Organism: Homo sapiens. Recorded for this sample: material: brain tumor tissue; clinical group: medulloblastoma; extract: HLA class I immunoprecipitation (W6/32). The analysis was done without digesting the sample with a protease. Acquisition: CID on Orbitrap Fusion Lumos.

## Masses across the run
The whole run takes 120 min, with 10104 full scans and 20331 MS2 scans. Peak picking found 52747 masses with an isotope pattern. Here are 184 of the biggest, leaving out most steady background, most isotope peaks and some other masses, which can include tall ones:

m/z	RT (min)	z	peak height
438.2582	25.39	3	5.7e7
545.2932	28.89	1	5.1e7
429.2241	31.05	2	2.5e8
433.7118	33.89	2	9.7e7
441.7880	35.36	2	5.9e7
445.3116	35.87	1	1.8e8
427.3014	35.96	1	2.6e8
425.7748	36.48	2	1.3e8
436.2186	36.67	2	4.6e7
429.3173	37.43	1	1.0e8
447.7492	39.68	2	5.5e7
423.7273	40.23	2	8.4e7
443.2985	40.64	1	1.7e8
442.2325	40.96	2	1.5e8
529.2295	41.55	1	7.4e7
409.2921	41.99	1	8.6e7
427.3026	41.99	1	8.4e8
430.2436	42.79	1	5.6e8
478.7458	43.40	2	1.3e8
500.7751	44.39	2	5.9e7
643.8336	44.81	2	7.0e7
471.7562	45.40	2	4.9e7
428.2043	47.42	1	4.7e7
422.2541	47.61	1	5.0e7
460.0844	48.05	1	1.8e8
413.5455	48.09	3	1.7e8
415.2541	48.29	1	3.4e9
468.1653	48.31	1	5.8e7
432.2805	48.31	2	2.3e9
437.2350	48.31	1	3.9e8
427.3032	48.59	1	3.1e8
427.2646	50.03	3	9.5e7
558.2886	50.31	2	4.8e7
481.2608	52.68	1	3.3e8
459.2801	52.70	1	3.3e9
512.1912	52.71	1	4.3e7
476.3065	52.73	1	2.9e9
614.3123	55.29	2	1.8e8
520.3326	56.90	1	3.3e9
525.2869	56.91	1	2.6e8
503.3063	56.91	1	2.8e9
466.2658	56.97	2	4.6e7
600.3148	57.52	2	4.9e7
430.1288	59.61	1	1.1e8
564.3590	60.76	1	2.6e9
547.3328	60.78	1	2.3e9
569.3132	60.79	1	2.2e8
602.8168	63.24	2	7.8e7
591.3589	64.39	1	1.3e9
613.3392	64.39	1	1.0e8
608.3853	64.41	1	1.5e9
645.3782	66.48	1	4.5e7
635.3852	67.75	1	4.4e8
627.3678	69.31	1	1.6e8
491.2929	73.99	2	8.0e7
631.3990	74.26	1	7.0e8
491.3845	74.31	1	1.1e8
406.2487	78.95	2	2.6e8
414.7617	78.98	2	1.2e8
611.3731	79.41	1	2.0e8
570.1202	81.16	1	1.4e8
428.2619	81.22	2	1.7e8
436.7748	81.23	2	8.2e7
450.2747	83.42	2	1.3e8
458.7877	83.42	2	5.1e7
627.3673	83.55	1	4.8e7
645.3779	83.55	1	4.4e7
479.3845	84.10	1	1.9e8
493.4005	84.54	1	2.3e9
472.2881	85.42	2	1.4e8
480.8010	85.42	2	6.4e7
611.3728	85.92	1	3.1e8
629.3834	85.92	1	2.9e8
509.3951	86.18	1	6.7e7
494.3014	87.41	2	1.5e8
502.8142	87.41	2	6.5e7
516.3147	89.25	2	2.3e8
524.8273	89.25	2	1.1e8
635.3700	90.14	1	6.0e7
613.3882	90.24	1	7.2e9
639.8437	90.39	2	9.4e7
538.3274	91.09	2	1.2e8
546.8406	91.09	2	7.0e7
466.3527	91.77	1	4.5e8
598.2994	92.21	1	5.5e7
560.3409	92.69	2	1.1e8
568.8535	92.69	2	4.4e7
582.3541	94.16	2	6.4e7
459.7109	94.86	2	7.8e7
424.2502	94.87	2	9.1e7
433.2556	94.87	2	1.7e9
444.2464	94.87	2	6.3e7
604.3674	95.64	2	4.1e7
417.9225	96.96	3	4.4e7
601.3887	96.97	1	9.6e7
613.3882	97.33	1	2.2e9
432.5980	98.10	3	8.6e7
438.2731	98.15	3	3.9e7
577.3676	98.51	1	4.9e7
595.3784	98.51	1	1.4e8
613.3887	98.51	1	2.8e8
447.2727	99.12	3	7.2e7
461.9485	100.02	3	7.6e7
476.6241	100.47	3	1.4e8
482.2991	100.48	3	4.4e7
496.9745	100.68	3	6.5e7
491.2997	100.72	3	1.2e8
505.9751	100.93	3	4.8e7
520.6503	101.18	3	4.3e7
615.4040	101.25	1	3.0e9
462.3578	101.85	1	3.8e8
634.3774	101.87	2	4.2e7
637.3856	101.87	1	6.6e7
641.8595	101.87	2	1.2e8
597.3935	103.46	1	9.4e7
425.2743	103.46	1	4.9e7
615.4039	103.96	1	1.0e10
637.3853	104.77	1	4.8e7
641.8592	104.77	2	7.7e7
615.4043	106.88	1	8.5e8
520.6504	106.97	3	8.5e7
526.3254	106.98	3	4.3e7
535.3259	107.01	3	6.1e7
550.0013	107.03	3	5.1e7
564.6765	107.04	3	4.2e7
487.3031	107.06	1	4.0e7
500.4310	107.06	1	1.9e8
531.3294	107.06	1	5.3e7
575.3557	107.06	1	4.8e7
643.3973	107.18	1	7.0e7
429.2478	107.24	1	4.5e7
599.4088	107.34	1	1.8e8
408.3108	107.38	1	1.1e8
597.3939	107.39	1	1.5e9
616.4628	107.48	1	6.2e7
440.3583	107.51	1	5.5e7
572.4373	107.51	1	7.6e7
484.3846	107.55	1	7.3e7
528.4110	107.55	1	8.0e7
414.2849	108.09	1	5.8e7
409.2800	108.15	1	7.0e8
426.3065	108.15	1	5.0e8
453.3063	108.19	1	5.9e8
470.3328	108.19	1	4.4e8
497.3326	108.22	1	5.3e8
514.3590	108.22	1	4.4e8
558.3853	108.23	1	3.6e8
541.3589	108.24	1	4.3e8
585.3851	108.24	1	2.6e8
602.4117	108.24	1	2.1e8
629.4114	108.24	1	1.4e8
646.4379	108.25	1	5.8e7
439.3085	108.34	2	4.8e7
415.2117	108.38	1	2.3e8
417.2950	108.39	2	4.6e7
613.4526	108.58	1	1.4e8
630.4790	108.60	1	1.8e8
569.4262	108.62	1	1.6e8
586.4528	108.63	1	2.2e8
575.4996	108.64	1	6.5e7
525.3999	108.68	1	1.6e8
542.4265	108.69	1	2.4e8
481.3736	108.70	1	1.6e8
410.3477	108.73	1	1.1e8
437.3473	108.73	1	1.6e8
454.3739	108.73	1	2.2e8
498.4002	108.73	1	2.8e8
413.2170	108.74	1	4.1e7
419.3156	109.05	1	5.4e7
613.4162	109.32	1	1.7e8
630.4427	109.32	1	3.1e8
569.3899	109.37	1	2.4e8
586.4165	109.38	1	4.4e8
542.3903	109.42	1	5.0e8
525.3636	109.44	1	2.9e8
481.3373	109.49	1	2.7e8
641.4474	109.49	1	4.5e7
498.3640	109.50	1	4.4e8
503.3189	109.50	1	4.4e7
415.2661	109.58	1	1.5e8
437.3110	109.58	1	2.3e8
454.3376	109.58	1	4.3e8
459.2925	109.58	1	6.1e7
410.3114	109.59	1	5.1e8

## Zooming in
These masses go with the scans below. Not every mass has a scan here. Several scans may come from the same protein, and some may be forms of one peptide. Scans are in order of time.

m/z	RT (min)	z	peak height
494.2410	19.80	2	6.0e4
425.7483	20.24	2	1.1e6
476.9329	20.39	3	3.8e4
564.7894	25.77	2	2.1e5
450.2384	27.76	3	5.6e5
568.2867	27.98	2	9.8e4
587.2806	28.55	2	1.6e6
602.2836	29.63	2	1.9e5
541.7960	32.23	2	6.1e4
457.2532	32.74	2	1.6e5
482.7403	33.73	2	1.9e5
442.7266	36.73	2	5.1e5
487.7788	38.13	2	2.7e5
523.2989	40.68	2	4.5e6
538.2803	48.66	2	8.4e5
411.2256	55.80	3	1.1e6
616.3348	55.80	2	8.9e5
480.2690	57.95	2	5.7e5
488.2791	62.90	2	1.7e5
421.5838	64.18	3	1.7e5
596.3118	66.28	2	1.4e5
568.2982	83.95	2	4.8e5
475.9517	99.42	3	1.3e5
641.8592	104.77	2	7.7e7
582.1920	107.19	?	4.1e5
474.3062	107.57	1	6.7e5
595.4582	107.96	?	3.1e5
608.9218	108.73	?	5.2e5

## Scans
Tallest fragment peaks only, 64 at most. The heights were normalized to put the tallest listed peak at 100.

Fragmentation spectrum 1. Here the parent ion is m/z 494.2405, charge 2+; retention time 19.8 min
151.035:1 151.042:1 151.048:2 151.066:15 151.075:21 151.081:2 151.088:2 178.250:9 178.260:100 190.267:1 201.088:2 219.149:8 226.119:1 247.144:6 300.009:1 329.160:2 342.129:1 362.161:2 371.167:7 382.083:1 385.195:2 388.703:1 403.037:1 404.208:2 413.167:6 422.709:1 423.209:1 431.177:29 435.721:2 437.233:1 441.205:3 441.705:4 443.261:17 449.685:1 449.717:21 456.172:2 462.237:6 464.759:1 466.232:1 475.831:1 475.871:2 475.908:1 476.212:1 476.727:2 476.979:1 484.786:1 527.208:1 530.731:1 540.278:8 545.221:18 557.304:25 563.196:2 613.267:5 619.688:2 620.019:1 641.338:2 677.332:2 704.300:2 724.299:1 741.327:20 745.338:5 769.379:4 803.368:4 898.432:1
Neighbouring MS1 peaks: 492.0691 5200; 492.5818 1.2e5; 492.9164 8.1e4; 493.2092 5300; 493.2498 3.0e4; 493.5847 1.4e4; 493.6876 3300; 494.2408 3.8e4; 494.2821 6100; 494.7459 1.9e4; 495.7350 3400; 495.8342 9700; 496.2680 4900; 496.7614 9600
Leading candidate: NKSINPDEA
ID confidence: 0.90
Fragment annotation:
  431.18 y4
  557.30 b5
  449.72 b8^2
  545.22 y5
  443.26 b4
  540.28 b5-NH3
  413.17 y4-H2O
  745.34 y7
  769.38 b7
  441.71 b8-NH3^2 iso1
  441.21 b8-NH3^2
  456.17 internal-NPDE
  385.20 b7^2
  201.09 y2-H2O
  527.21 y5-H2O
  898.43 b8
  342.13 internal-PDE
  226.12 b2-NH3

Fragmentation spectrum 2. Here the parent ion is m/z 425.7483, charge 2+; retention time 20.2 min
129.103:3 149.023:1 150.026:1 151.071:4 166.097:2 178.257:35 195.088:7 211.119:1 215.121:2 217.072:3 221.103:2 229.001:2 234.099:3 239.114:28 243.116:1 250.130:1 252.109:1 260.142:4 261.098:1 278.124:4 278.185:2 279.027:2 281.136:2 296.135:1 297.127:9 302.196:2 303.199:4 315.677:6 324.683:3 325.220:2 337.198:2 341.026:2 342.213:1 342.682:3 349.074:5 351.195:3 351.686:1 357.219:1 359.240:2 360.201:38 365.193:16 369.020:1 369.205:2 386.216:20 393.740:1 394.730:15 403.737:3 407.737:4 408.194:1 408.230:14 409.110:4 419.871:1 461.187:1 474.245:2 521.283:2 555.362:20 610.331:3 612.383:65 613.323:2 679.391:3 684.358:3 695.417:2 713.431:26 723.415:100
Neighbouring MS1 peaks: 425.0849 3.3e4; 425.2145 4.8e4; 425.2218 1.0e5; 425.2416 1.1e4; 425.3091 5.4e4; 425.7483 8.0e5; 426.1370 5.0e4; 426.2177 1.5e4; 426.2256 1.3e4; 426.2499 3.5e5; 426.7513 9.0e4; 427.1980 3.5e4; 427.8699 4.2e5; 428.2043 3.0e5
Leading candidate: HTGPVRAL
ID confidence: 0.99
Fragment annotation:
  612.38 y6
  360.20 b7^2
  239.11 b2
  713.43 y7
  555.36 y5
  315.68 b6-H2O^2
  278.12 b3-H2O
  351.20 b7-H2O^2
  324.68 b6^2
  278.19 y5^2
  221.10 b2-H2O
  359.24 y3
  474.25 b5-H2O
  695.42 y7-H2O
  357.22 y7^2
  211.12 a2
  342.21 y3-NH3
  296.14 b3
  351.69 b7-NH3^2

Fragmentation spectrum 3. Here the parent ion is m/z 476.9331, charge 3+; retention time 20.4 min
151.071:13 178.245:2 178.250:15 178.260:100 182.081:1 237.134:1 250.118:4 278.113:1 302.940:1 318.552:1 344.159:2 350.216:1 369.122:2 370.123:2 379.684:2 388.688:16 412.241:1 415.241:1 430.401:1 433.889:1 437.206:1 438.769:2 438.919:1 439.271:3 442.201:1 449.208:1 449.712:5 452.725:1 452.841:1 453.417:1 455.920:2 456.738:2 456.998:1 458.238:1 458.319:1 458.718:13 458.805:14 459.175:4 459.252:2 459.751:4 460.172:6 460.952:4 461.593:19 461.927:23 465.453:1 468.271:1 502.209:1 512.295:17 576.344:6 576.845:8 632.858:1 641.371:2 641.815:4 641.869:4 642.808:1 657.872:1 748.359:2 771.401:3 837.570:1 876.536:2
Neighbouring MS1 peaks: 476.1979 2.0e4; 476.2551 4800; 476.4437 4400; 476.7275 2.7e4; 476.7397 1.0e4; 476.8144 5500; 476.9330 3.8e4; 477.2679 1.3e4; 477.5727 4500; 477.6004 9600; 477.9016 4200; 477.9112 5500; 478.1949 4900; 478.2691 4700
Leading candidate: no reliable match

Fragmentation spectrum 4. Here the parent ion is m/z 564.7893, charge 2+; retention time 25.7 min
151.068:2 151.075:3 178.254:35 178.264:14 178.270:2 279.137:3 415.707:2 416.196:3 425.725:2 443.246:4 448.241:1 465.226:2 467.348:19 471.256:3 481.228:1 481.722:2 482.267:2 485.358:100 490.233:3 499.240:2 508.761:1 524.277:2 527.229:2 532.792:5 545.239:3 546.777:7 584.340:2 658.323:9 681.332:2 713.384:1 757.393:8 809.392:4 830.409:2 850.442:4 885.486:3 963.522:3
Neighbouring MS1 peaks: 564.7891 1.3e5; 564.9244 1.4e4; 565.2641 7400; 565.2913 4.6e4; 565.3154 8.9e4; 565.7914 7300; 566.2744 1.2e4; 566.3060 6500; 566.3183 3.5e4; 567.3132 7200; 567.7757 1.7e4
Leading candidate: NEKVIEHIM[+15.9949]
ID confidence: 0.99
Fragment annotation:
  658.32 y5
  757.39 y6
  532.79 precursor-CH4SO^2
  443.25 y7^2
  850.44 b7
  885.49 y7
  963.52 b8
  471.26 b4
  416.20 y3
  545.24 y4
  279.14 y2
  584.34 b5
  425.73 b7^2
  527.23 y4-H2O
  482.27 b8^2
  713.38 b6

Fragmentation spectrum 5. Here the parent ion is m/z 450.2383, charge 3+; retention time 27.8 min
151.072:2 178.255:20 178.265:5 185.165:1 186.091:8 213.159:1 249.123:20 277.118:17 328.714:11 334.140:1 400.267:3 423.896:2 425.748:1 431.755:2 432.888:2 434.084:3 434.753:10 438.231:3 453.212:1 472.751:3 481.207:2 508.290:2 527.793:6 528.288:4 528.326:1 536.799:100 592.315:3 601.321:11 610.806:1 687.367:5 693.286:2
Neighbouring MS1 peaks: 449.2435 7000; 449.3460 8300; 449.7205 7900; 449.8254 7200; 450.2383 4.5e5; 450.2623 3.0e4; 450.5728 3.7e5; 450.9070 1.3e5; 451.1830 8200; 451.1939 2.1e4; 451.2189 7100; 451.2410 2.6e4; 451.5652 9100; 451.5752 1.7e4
Leading candidate: FEGFPDKQPRK
ID confidence: 0.99
Fragment annotation:
  536.80 y9^2
  249.12 a2
  277.12 b2
  328.71 y5^2
  601.32 y10^2
  434.75 y7^2
  527.79 y9-H2O^2
  528.29 y9-NH3^2
  592.32 y10-H2O^2
  400.27 y3
  508.29 y8^2
  693.29 b6
  481.21 b4
  528.33 y4
  334.14 b3
  453.21 a4
  425.75 y7-H2O^2

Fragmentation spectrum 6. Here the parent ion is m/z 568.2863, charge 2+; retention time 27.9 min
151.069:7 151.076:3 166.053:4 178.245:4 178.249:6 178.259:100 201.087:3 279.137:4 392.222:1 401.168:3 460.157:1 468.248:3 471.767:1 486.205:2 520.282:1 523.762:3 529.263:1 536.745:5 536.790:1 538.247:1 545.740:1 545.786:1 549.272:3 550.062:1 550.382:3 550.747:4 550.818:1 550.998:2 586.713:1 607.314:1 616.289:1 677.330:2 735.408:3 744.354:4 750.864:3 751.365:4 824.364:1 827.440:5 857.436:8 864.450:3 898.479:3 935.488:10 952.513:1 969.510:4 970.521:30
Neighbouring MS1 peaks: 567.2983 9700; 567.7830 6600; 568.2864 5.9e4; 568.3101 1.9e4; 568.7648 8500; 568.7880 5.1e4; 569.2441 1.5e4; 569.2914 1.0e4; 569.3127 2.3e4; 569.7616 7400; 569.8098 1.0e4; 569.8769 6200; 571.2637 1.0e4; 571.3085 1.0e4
Leading candidate: AEAEKSQLIM[+15.9949]
ID confidence: 0.99
Fragment annotation:
  970.52 b9
  935.49 y8
  857.44 b8
  166.05 y1
  279.14 y2
  744.35 b7
  864.45 y7
  468.25 y8^2
  735.41 y6
  201.09 b2
  523.76 y9-H2O^2
  401.17 b4
  607.31 y5
  529.26 b5
  392.22 y3
  520.28 y4
  616.29 b6
  952.51 b9-H2O

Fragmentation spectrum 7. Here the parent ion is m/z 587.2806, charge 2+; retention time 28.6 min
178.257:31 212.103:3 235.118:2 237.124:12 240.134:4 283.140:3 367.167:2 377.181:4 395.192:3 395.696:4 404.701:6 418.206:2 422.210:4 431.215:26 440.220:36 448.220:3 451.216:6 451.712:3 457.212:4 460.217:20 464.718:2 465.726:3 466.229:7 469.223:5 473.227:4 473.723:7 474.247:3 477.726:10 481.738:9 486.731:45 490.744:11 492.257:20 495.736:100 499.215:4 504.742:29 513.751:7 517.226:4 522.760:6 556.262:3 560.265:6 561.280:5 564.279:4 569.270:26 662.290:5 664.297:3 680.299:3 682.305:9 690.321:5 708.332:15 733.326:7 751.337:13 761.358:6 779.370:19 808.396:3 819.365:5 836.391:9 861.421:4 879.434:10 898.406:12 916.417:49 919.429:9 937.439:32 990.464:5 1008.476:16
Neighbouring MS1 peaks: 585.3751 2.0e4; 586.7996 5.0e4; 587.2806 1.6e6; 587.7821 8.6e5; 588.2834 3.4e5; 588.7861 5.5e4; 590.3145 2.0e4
Leading candidate: [+42.0106]-SKPHSEAGTAF
ID confidence: 0.99
Fragment annotation:
  495.74 b10-H2O^2
  916.42 y9
  937.44 b9
  504.74 b10^2
  460.22 b9-H2O^2
  492.26 b4
  779.37 b7
  1008.48 b10
  708.33 b6
  898.41 y9-H2O
  237.12 y2
  919.43 b9-H2O
  836.39 b8
  682.31 y7
  466.23 y5
  513.75 y10-H2O^2
  522.76 y10^2
  761.36 b7-H2O
  990.46 b10-H2O
  690.32 b6-H2O
  561.28 b5-H2O
  469.22 b9^2
  819.37 y8
  377.18 y4-H2O
  240.13 b2-H2O
  448.22 y5-H2O
  474.25 b4-H2O
  395.19 y4
  664.30 y7-H2O
  808.40 a8
  235.12 internal-PH

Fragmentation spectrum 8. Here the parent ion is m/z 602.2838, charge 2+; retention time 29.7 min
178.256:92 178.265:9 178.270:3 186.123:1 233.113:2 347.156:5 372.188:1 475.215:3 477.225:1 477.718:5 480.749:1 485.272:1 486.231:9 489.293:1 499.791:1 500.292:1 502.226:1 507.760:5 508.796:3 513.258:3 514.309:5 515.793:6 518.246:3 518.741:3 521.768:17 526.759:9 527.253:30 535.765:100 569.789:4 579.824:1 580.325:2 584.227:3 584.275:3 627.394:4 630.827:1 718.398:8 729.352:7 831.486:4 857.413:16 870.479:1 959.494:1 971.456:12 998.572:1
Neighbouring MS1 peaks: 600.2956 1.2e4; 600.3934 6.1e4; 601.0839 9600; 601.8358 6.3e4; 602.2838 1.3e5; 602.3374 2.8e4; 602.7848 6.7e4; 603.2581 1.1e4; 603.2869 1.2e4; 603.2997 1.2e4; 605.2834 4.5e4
Leading candidate: DETRNLQNVD
ID confidence: 0.99
Fragment annotation:
  535.77 b9^2
  527.25 b9-NH3^2
  857.41 b7
  971.46 b8
  486.23 b8^2
  526.76 b9-H2O^2
  729.35 b6
  477.72 b8-NH3^2
  347.16 y3
  475.22 y4
  233.11 y2
  477.23 b8-H2O^2
  502.23 b4
  959.49 y8
Looks chimeric with: TAAQITQRKW/2 at m/z 601.84, with b4 372.19, b5 485.27, y3 489.29, y5 718.40, y6 831.49, b8 870.48, b9 998.57

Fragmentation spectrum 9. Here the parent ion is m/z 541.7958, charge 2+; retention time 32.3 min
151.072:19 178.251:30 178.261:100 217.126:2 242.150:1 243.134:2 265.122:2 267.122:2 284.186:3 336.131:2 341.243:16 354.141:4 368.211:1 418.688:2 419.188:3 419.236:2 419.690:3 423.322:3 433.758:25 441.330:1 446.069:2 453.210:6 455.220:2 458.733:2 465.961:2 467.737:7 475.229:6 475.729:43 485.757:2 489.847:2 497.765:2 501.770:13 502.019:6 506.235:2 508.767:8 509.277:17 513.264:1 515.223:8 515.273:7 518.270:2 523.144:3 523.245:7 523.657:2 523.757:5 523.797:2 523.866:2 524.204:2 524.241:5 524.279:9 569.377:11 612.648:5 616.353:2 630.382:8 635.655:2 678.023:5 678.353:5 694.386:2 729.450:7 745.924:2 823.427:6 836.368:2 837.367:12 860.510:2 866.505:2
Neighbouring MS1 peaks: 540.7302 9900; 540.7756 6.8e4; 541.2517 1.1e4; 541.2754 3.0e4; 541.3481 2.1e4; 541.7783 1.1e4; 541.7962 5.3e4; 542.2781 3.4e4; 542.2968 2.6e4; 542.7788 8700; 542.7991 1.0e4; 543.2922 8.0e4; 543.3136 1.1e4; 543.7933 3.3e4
Leading candidate: SEHVKLEQL
ID confidence: 0.90
Fragment annotation:
  433.76 y7^2
  630.38 y5
  467.74 b8-NH3^2
  729.45 y6
  453.21 b4
  823.43 b7
  354.14 b3
  866.51 y7
  243.13 y2-NH3
  336.13 b3-H2O
  694.39 b6
  242.15 y2-H2O

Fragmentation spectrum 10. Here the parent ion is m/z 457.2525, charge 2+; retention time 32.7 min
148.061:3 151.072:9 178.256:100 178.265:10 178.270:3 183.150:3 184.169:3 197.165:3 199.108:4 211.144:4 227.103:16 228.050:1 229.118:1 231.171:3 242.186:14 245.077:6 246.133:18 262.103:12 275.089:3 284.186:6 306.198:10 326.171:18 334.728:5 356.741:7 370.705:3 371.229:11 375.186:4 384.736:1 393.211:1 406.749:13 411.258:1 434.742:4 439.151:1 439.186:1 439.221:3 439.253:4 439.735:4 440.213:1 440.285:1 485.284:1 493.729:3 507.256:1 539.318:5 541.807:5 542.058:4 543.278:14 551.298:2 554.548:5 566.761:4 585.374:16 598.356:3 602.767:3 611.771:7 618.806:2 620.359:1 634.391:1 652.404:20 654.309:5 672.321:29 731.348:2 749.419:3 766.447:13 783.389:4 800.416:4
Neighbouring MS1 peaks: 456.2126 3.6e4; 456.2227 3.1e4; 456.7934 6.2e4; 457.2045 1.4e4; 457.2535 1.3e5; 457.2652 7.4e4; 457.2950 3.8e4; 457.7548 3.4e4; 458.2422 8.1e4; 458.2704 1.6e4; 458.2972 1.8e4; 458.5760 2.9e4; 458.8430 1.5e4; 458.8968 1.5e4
Leading candidate: LKEPALNE
ID confidence: 0.99
Fragment annotation:
  672.32 y6
  652.40 b6
  242.19 b2
  543.28 y5
  766.45 b7
  262.10 y2
  371.23 b3
  245.08 y2-NH3
  654.31 y6-H2O
  539.32 b5
  783.39 y7-NH3
  375.19 y3
  800.42 y7
  749.42 b7-NH3
  148.06 y1
  634.39 b6-H2O

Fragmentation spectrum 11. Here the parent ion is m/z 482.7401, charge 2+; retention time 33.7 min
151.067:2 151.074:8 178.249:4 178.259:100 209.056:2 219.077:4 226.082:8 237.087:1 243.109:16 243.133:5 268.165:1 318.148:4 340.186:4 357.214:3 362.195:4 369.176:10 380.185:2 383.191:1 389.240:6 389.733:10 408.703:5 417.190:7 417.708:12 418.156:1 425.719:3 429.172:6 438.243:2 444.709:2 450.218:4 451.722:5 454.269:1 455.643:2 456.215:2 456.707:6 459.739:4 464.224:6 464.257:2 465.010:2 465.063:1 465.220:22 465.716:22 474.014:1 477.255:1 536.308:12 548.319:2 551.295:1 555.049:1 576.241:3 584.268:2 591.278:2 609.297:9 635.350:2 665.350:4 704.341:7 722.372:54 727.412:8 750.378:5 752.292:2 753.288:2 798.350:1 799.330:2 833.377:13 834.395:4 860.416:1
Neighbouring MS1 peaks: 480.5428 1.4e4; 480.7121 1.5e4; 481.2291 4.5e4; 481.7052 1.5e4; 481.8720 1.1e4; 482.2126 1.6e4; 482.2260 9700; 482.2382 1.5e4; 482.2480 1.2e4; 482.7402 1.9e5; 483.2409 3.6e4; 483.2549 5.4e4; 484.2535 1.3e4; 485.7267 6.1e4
Leading candidate: NQGEFKEL
ID confidence: 0.99
Fragment annotation:
  722.37 y6
  243.11 b2
  833.38 b7
  536.31 y4
  226.08 b2-NH3
  704.34 b6
  417.19 b7^2
  389.24 y3
  429.17 b4
  243.13 y2-H2O
  665.35 y5
  576.24 b5
  425.72 y7^2

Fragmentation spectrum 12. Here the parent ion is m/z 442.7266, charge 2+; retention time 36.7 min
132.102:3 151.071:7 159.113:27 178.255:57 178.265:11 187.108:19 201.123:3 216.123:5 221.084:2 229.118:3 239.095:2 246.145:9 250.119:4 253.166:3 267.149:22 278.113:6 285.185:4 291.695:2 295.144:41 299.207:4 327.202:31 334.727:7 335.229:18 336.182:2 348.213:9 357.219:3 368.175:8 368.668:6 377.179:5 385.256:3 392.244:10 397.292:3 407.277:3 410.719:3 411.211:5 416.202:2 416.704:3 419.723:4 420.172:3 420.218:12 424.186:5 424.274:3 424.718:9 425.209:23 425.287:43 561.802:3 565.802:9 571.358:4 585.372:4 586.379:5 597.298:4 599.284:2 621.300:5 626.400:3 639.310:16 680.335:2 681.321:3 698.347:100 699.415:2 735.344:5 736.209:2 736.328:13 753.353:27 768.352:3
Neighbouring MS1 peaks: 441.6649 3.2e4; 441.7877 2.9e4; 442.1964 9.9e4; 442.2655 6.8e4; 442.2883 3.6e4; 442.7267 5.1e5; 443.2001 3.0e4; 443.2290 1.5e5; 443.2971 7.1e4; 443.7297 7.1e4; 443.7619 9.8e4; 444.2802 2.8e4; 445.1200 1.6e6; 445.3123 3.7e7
Leading candidate: SVTDHVNL
ID confidence: 0.95
Fragment annotation:
  698.35 y6
  327.20 y3-H2O
  159.11 a2
  753.35 b7
  187.11 b2
  639.31 b6
  736.33 b7-NH3
  246.15 y2
  368.18 b7-H2O^2
  368.67 b7-NH3^2
  377.18 b7^2
  735.34 b7-H2O
  621.30 b6-H2O
  597.30 y5
  229.12 y2-NH3
  132.10 y1
  681.32 y6-NH3
  680.34 y6-H2O

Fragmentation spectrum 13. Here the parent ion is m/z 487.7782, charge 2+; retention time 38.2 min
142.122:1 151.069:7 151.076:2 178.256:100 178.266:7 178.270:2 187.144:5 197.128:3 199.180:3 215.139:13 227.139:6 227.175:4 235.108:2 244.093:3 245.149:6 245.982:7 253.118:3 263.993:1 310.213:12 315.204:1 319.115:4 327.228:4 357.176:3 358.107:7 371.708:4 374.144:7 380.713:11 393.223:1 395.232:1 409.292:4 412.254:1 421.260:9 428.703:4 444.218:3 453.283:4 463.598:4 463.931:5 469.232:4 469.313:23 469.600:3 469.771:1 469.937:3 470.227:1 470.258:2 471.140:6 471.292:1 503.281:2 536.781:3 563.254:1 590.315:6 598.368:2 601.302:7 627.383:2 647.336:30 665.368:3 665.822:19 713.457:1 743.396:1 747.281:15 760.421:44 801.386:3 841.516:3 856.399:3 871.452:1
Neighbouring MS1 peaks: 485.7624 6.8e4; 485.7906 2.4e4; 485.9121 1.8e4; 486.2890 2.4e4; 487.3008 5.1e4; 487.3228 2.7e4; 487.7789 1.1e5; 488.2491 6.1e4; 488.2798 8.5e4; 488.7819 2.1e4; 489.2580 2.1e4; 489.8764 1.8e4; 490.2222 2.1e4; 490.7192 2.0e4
Leading candidate: LTIGSKLQD
ID confidence: 0.99
Fragment annotation:
  760.42 y7
  647.34 y6
  215.14 b2
  310.21 b3-H2O
  380.71 y7^2
  421.26 b8^2
  590.32 y5
  187.14 a2
  371.71 y7-H2O^2
  357.18 y3-H2O
  841.52 b8
  244.09 y2-H2O
  197.13 b2-H2O
  503.28 y4
  743.40 y7-NH3
  412.25 b8-H2O^2
  713.46 b7

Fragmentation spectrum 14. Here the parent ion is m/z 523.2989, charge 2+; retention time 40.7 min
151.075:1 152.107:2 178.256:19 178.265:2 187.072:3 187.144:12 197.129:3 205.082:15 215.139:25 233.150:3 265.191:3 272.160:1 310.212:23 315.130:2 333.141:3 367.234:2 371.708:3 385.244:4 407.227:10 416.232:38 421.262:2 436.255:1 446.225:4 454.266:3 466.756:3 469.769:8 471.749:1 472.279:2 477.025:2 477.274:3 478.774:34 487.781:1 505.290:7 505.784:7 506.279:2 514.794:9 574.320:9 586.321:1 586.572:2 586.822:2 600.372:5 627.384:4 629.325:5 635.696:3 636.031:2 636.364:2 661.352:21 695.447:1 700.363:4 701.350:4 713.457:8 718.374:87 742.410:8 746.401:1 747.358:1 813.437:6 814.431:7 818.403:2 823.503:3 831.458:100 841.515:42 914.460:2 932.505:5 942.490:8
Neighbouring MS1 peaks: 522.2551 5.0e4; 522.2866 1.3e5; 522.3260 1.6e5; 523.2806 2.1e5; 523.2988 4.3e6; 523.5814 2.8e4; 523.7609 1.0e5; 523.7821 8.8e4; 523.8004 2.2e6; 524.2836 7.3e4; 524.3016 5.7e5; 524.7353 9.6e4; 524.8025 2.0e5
Relative to scan 13, this peptide measures about 71.04 Da heavier. Recurring here: scan 13's b2, b7, b8 and b8^2. Moved by the same mass, divided by the ion's charge: scan 13's y4 to 574.32 (y5 here), y5 to 661.35 (y6 here), y6 to 718.37 (y7 here), y7 to 831.46 (y8 here), y7^2 to 416.23 (y8^2 here).
Leading candidate: LTIGSKLQDA
ID confidence: 0.99
Fragment annotation:
  831.46 y8
  718.37 y7
  841.52 b8
  416.23 y8^2
  478.77 b9^2
  215.14 b2
  310.21 b3-H2O
  661.35 y6
  205.08 y2
  187.14 a2
  407.23 y8-H2O^2
  574.32 y5
  713.46 b7
  469.77 b9-H2O^2
  814.43 y8-NH3
  932.51 y9
  600.37 b6
  385.24 b4
  446.23 y4
  700.36 y7-H2O
  701.35 y7-NH3
  333.14 y3
  197.13 b2-H2O
  454.27 b5-H2O
  466.76 y9^2
  823.50 b8-H2O
  187.07 y2-H2O
  472.28 b5
  315.13 y3-H2O
  421.26 b8^2
  367.23 b4-H2O
  272.16 internal-TIG
  695.45 b7-H2O

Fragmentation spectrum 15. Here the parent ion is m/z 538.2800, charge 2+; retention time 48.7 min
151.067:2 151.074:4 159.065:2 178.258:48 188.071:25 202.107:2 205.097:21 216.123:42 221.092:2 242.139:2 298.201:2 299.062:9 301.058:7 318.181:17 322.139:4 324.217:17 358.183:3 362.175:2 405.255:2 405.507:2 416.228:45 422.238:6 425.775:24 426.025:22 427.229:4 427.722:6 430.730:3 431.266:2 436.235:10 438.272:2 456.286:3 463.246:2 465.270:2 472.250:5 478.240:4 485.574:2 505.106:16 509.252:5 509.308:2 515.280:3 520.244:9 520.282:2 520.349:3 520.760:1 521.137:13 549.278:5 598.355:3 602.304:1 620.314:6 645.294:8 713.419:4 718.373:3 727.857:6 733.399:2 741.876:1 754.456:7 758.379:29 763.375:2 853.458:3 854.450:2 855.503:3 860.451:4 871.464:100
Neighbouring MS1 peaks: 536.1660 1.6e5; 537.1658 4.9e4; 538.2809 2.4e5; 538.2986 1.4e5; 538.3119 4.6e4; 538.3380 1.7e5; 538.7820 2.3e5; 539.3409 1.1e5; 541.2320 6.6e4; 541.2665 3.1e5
Leading candidate: NSRTGEILW
ID confidence: 0.99
Fragment annotation:
  871.46 b8
  758.38 b7
  205.10 y1
  318.18 y2
  436.24 b8^2
  645.29 b6
  427.72 b8-NH3^2
  472.25 y8-H2O^2
  427.23 b8-H2O^2
  853.46 b8-H2O
  358.18 b3
  718.37 y6
  431.27 y3

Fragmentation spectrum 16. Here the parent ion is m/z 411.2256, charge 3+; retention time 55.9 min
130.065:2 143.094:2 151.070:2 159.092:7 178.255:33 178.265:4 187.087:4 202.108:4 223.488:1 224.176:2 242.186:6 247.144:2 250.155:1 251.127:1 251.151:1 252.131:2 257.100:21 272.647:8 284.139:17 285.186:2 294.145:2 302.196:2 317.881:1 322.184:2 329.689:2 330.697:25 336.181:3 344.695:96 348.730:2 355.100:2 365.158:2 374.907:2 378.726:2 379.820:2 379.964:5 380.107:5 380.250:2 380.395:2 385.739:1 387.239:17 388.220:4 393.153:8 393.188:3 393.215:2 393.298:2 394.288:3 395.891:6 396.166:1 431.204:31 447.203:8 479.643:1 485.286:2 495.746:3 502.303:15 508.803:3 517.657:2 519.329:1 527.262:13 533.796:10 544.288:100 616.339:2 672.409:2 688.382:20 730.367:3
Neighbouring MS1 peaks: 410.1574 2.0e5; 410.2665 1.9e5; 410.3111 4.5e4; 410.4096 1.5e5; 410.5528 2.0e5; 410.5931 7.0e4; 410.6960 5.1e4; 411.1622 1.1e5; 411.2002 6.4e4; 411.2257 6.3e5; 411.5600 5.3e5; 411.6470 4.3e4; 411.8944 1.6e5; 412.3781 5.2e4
Leading candidate: KLYPWIHQF
ID confidence: 0.99
Fragment annotation:
  544.29 y4
  344.70 b5^2
  431.20 y3
  688.38 b5
  284.14 internal-PW
  387.24 b3-H2O
  502.30 b4
  527.26 y4-NH3
  533.80 b8^2
  272.65 y4^2
  447.20 internal-YPW
  159.09 Imm-W
  242.19 b2
  388.22 b3-NH3
  336.18 b5-NH3^2
  730.37 y5
  495.75 y7^2
  616.34 precursor^2
  294.15 y2
  224.18 b2-H2O
  251.15 internal-IH

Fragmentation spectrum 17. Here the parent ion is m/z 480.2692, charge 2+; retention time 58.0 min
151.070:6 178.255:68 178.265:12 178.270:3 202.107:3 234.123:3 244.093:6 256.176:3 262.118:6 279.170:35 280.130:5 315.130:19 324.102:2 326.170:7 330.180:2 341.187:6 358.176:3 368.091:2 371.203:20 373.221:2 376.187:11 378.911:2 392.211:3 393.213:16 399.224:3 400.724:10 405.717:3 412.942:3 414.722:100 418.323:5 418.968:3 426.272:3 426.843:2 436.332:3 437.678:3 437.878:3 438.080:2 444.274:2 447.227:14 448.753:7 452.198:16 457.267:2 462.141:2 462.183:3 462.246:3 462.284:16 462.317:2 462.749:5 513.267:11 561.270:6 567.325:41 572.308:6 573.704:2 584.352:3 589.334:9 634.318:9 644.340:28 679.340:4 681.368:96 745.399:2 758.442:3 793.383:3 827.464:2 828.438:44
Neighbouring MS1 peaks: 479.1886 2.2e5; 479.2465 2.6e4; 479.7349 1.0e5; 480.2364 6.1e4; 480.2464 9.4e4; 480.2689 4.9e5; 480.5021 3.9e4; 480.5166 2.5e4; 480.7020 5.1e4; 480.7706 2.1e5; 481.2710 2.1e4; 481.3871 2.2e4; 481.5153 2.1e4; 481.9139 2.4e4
Leading candidate: AKNGPVNFL
ID confidence: 0.60
Alternative assignments: AKNGVPNFL [0.15]
Fragment annotation (top candidate):
  414.72 b8^2
  681.37 b7
  828.44 b8
  567.33 b6
  279.17 y2
  371.20 b4
  393.21 y3
  376.19 y3-NH3
  589.33 y5
  572.31 y5-NH3
  262.12 internal-NF
  341.19 b7^2
  405.72 b8-H2O^2
  234.12 internal-NF-CO

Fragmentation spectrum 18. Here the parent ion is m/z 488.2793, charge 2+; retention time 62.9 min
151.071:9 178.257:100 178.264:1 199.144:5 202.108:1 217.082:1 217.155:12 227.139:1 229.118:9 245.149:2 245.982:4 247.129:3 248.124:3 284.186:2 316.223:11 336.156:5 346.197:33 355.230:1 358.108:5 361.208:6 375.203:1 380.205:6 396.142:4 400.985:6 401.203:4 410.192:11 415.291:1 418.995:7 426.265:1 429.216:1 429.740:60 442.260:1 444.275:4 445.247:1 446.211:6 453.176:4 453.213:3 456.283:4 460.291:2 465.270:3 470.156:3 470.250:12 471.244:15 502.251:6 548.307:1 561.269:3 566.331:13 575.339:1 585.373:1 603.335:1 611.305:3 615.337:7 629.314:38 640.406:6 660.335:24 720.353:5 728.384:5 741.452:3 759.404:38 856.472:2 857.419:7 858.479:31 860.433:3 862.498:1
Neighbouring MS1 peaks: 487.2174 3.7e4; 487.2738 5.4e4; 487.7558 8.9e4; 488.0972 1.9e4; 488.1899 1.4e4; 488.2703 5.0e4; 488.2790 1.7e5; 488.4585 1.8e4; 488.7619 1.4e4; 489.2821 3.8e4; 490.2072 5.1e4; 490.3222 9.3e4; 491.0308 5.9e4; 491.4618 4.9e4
Leading candidate: TAYPQVVVV
ID confidence: 0.99
Fragment annotation:
  759.40 b7
  858.48 b8
  660.34 b6
  217.16 y2
  316.22 y3
  640.41 y6
  336.16 b3
  199.14 y2-H2O
  561.27 b5
  415.29 y4

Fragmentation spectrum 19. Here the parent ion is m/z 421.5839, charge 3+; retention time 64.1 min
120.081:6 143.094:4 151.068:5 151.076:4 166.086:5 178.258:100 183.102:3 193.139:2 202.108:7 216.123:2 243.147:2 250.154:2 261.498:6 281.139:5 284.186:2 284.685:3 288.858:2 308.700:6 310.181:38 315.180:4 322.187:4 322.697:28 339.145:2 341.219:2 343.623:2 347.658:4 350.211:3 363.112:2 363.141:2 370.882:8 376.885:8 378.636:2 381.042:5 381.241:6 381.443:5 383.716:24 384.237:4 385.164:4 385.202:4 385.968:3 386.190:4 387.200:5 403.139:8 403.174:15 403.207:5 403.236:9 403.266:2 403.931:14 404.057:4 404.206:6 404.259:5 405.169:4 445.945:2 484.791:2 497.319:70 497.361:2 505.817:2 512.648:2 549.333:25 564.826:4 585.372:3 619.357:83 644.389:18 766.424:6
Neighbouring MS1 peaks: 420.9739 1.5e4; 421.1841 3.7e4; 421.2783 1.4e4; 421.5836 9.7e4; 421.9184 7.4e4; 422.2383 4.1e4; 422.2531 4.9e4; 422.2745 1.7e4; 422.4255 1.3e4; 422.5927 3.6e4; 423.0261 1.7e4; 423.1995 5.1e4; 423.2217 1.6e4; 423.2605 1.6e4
Leading candidate: RVAGIFPRLSF
ID confidence: 0.99
Fragment annotation:
  619.36 y5
  497.32 b5
  310.18 y5^2
  322.70 b6^2
  549.33 b10^2
  383.72 y6^2
  644.39 b6
  120.08 b2-NH3^2
  766.42 y6
  166.09 y1
  384.24 b4
  341.22 internal-VAGI
  505.82 b9^2

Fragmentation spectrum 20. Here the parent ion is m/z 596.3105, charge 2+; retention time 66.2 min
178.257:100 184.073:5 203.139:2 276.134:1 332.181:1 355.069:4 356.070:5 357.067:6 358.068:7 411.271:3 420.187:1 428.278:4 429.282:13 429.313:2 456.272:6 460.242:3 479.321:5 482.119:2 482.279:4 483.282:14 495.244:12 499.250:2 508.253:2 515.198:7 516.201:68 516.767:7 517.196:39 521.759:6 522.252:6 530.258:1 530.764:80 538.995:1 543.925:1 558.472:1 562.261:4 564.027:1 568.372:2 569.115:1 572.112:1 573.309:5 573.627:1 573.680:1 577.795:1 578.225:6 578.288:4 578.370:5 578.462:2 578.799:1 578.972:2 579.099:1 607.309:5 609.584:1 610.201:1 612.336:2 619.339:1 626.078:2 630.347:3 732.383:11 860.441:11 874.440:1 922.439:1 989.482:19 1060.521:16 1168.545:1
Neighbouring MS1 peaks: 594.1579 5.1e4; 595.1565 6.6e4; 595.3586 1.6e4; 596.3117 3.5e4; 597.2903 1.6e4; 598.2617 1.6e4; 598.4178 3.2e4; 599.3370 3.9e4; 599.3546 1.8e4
Leading candidate: RLWEFQEAI
ID confidence: 0.99
Fragment annotation:
  530.76 b8^2
  989.48 b7
  1060.52 b8
  495.24 b7^2
  860.44 b6
  732.38 b5
  522.25 b8-NH3^2
  521.76 b8-H2O^2
  456.27 b3
  607.31 y5
  428.28 a3
  460.24 y4
  203.14 y2
  922.44 y7
  332.18 y3

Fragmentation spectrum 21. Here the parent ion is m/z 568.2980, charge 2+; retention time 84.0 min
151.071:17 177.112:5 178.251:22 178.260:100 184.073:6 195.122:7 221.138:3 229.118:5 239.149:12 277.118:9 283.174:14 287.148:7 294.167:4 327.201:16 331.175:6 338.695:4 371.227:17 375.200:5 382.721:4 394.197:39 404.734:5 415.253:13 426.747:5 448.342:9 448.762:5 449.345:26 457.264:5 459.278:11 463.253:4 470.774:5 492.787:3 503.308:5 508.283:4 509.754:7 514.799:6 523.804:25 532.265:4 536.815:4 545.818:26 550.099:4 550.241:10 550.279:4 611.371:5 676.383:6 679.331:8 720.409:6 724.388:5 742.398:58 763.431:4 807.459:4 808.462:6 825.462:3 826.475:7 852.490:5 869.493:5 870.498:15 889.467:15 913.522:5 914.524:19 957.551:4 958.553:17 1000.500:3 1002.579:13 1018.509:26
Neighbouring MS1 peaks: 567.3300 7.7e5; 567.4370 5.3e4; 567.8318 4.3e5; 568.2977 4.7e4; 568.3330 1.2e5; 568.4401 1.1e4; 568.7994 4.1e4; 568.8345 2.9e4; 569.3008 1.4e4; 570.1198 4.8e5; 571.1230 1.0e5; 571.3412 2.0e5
Leading candidate: LTIEDGIFEV
ID confidence: 0.90
Fragment annotation:
  742.40 b7
  394.20 y3
  1018.51 b9
  889.47 b8
  679.33 y6
  457.26 b4
  724.39 b7-H2O
  229.12 y2-H2O
  1000.50 b9-H2O

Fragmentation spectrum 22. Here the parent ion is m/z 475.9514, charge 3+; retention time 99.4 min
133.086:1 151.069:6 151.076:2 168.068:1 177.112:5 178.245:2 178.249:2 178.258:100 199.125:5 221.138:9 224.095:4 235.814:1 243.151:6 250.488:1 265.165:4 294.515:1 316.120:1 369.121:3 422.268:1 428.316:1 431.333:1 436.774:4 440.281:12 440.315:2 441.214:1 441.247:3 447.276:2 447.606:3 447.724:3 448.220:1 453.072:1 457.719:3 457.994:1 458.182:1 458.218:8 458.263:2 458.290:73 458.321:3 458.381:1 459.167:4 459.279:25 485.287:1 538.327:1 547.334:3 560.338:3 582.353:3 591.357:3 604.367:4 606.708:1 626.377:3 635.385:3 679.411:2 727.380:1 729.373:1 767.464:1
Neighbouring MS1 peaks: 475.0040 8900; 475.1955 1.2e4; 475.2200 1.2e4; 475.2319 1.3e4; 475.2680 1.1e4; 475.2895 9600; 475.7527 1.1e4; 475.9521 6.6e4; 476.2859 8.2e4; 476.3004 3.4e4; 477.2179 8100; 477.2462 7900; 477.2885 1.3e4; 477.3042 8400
Leading candidate: no peptide assigned

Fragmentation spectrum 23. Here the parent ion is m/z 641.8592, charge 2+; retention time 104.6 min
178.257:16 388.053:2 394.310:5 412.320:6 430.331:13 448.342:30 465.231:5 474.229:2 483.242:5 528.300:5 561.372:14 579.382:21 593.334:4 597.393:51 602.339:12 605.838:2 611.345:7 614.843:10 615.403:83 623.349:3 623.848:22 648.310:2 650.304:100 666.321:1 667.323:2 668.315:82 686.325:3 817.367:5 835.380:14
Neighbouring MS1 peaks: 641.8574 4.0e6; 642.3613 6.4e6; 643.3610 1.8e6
Leading candidate: not identified

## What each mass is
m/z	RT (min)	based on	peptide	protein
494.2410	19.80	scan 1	NKSINPDEA	HSPA8 (or a close relative)
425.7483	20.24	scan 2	HTGPVRAL	SEC31A
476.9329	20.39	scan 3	no label	-
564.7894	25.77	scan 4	NEKVIEHIM[+15.9949]	S100A9
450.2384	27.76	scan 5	FEGFPDKQPRK	S100A4
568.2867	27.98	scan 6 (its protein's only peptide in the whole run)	AEAEKSQLIM[+15.9949]	FLOT1 (rests on one peptide)
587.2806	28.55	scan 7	[+42.0106]-SKPHSEAGTAF	PKM
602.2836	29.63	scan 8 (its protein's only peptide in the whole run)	DETRNLQNVD	CD44 (rests on one peptide)
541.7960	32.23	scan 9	SEHVKLEQL	ARHGAP1
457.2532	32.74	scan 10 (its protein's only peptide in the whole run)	LKEPALNE	PSME1 (rests on one peptide)
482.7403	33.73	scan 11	NQGEFKEL	S100A9
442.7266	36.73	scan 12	SVTDHVNL	APCS
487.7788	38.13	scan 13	LTIGSKLQD	S100A6
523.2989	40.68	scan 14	LTIGSKLQDA	S100A6
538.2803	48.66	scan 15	NSRTGEILW	EMC1
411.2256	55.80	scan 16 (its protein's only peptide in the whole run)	KLYPWIHQF	CARNMT1 (rests on one peptide)
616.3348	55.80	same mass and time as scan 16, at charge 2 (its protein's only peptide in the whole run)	KLYPWIHQF	CARNMT1 (rests on one peptide)
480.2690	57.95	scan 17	AKNGPVNFL (uncertain)	-
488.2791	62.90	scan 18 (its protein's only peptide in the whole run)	TAYPQVVVV	RIMKLB (rests on one peptide)
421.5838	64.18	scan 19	RVAGIFPRLSF	CLPTM1
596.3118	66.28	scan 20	RLWEFQEAI	PML
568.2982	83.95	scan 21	LTIEDGIFEV	HSPA8 (or a close relative)
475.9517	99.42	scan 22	no label	-
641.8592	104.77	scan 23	no label	-
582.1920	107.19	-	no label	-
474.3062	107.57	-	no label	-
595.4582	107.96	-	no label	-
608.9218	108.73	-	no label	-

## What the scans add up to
- Scans 1 and 21: 2 peptides of Heat shock cognate 71 kDa protein (HSPA8, P11142). These scans cover residues 210-219 and 360-368 of its 646 residues. Each could also come from a close relative.
- Scans 4 and 11: 2 peptides of Protein S100-A9 (S100A9, P06702). These scans cover residues 33-40 and 55-63 of its 114 residues.
- Scans 13 and 14: 2 peptides of Protein S100-A6 (S100A6, P06703). These scans cover residues 42-51 of its 90 residues.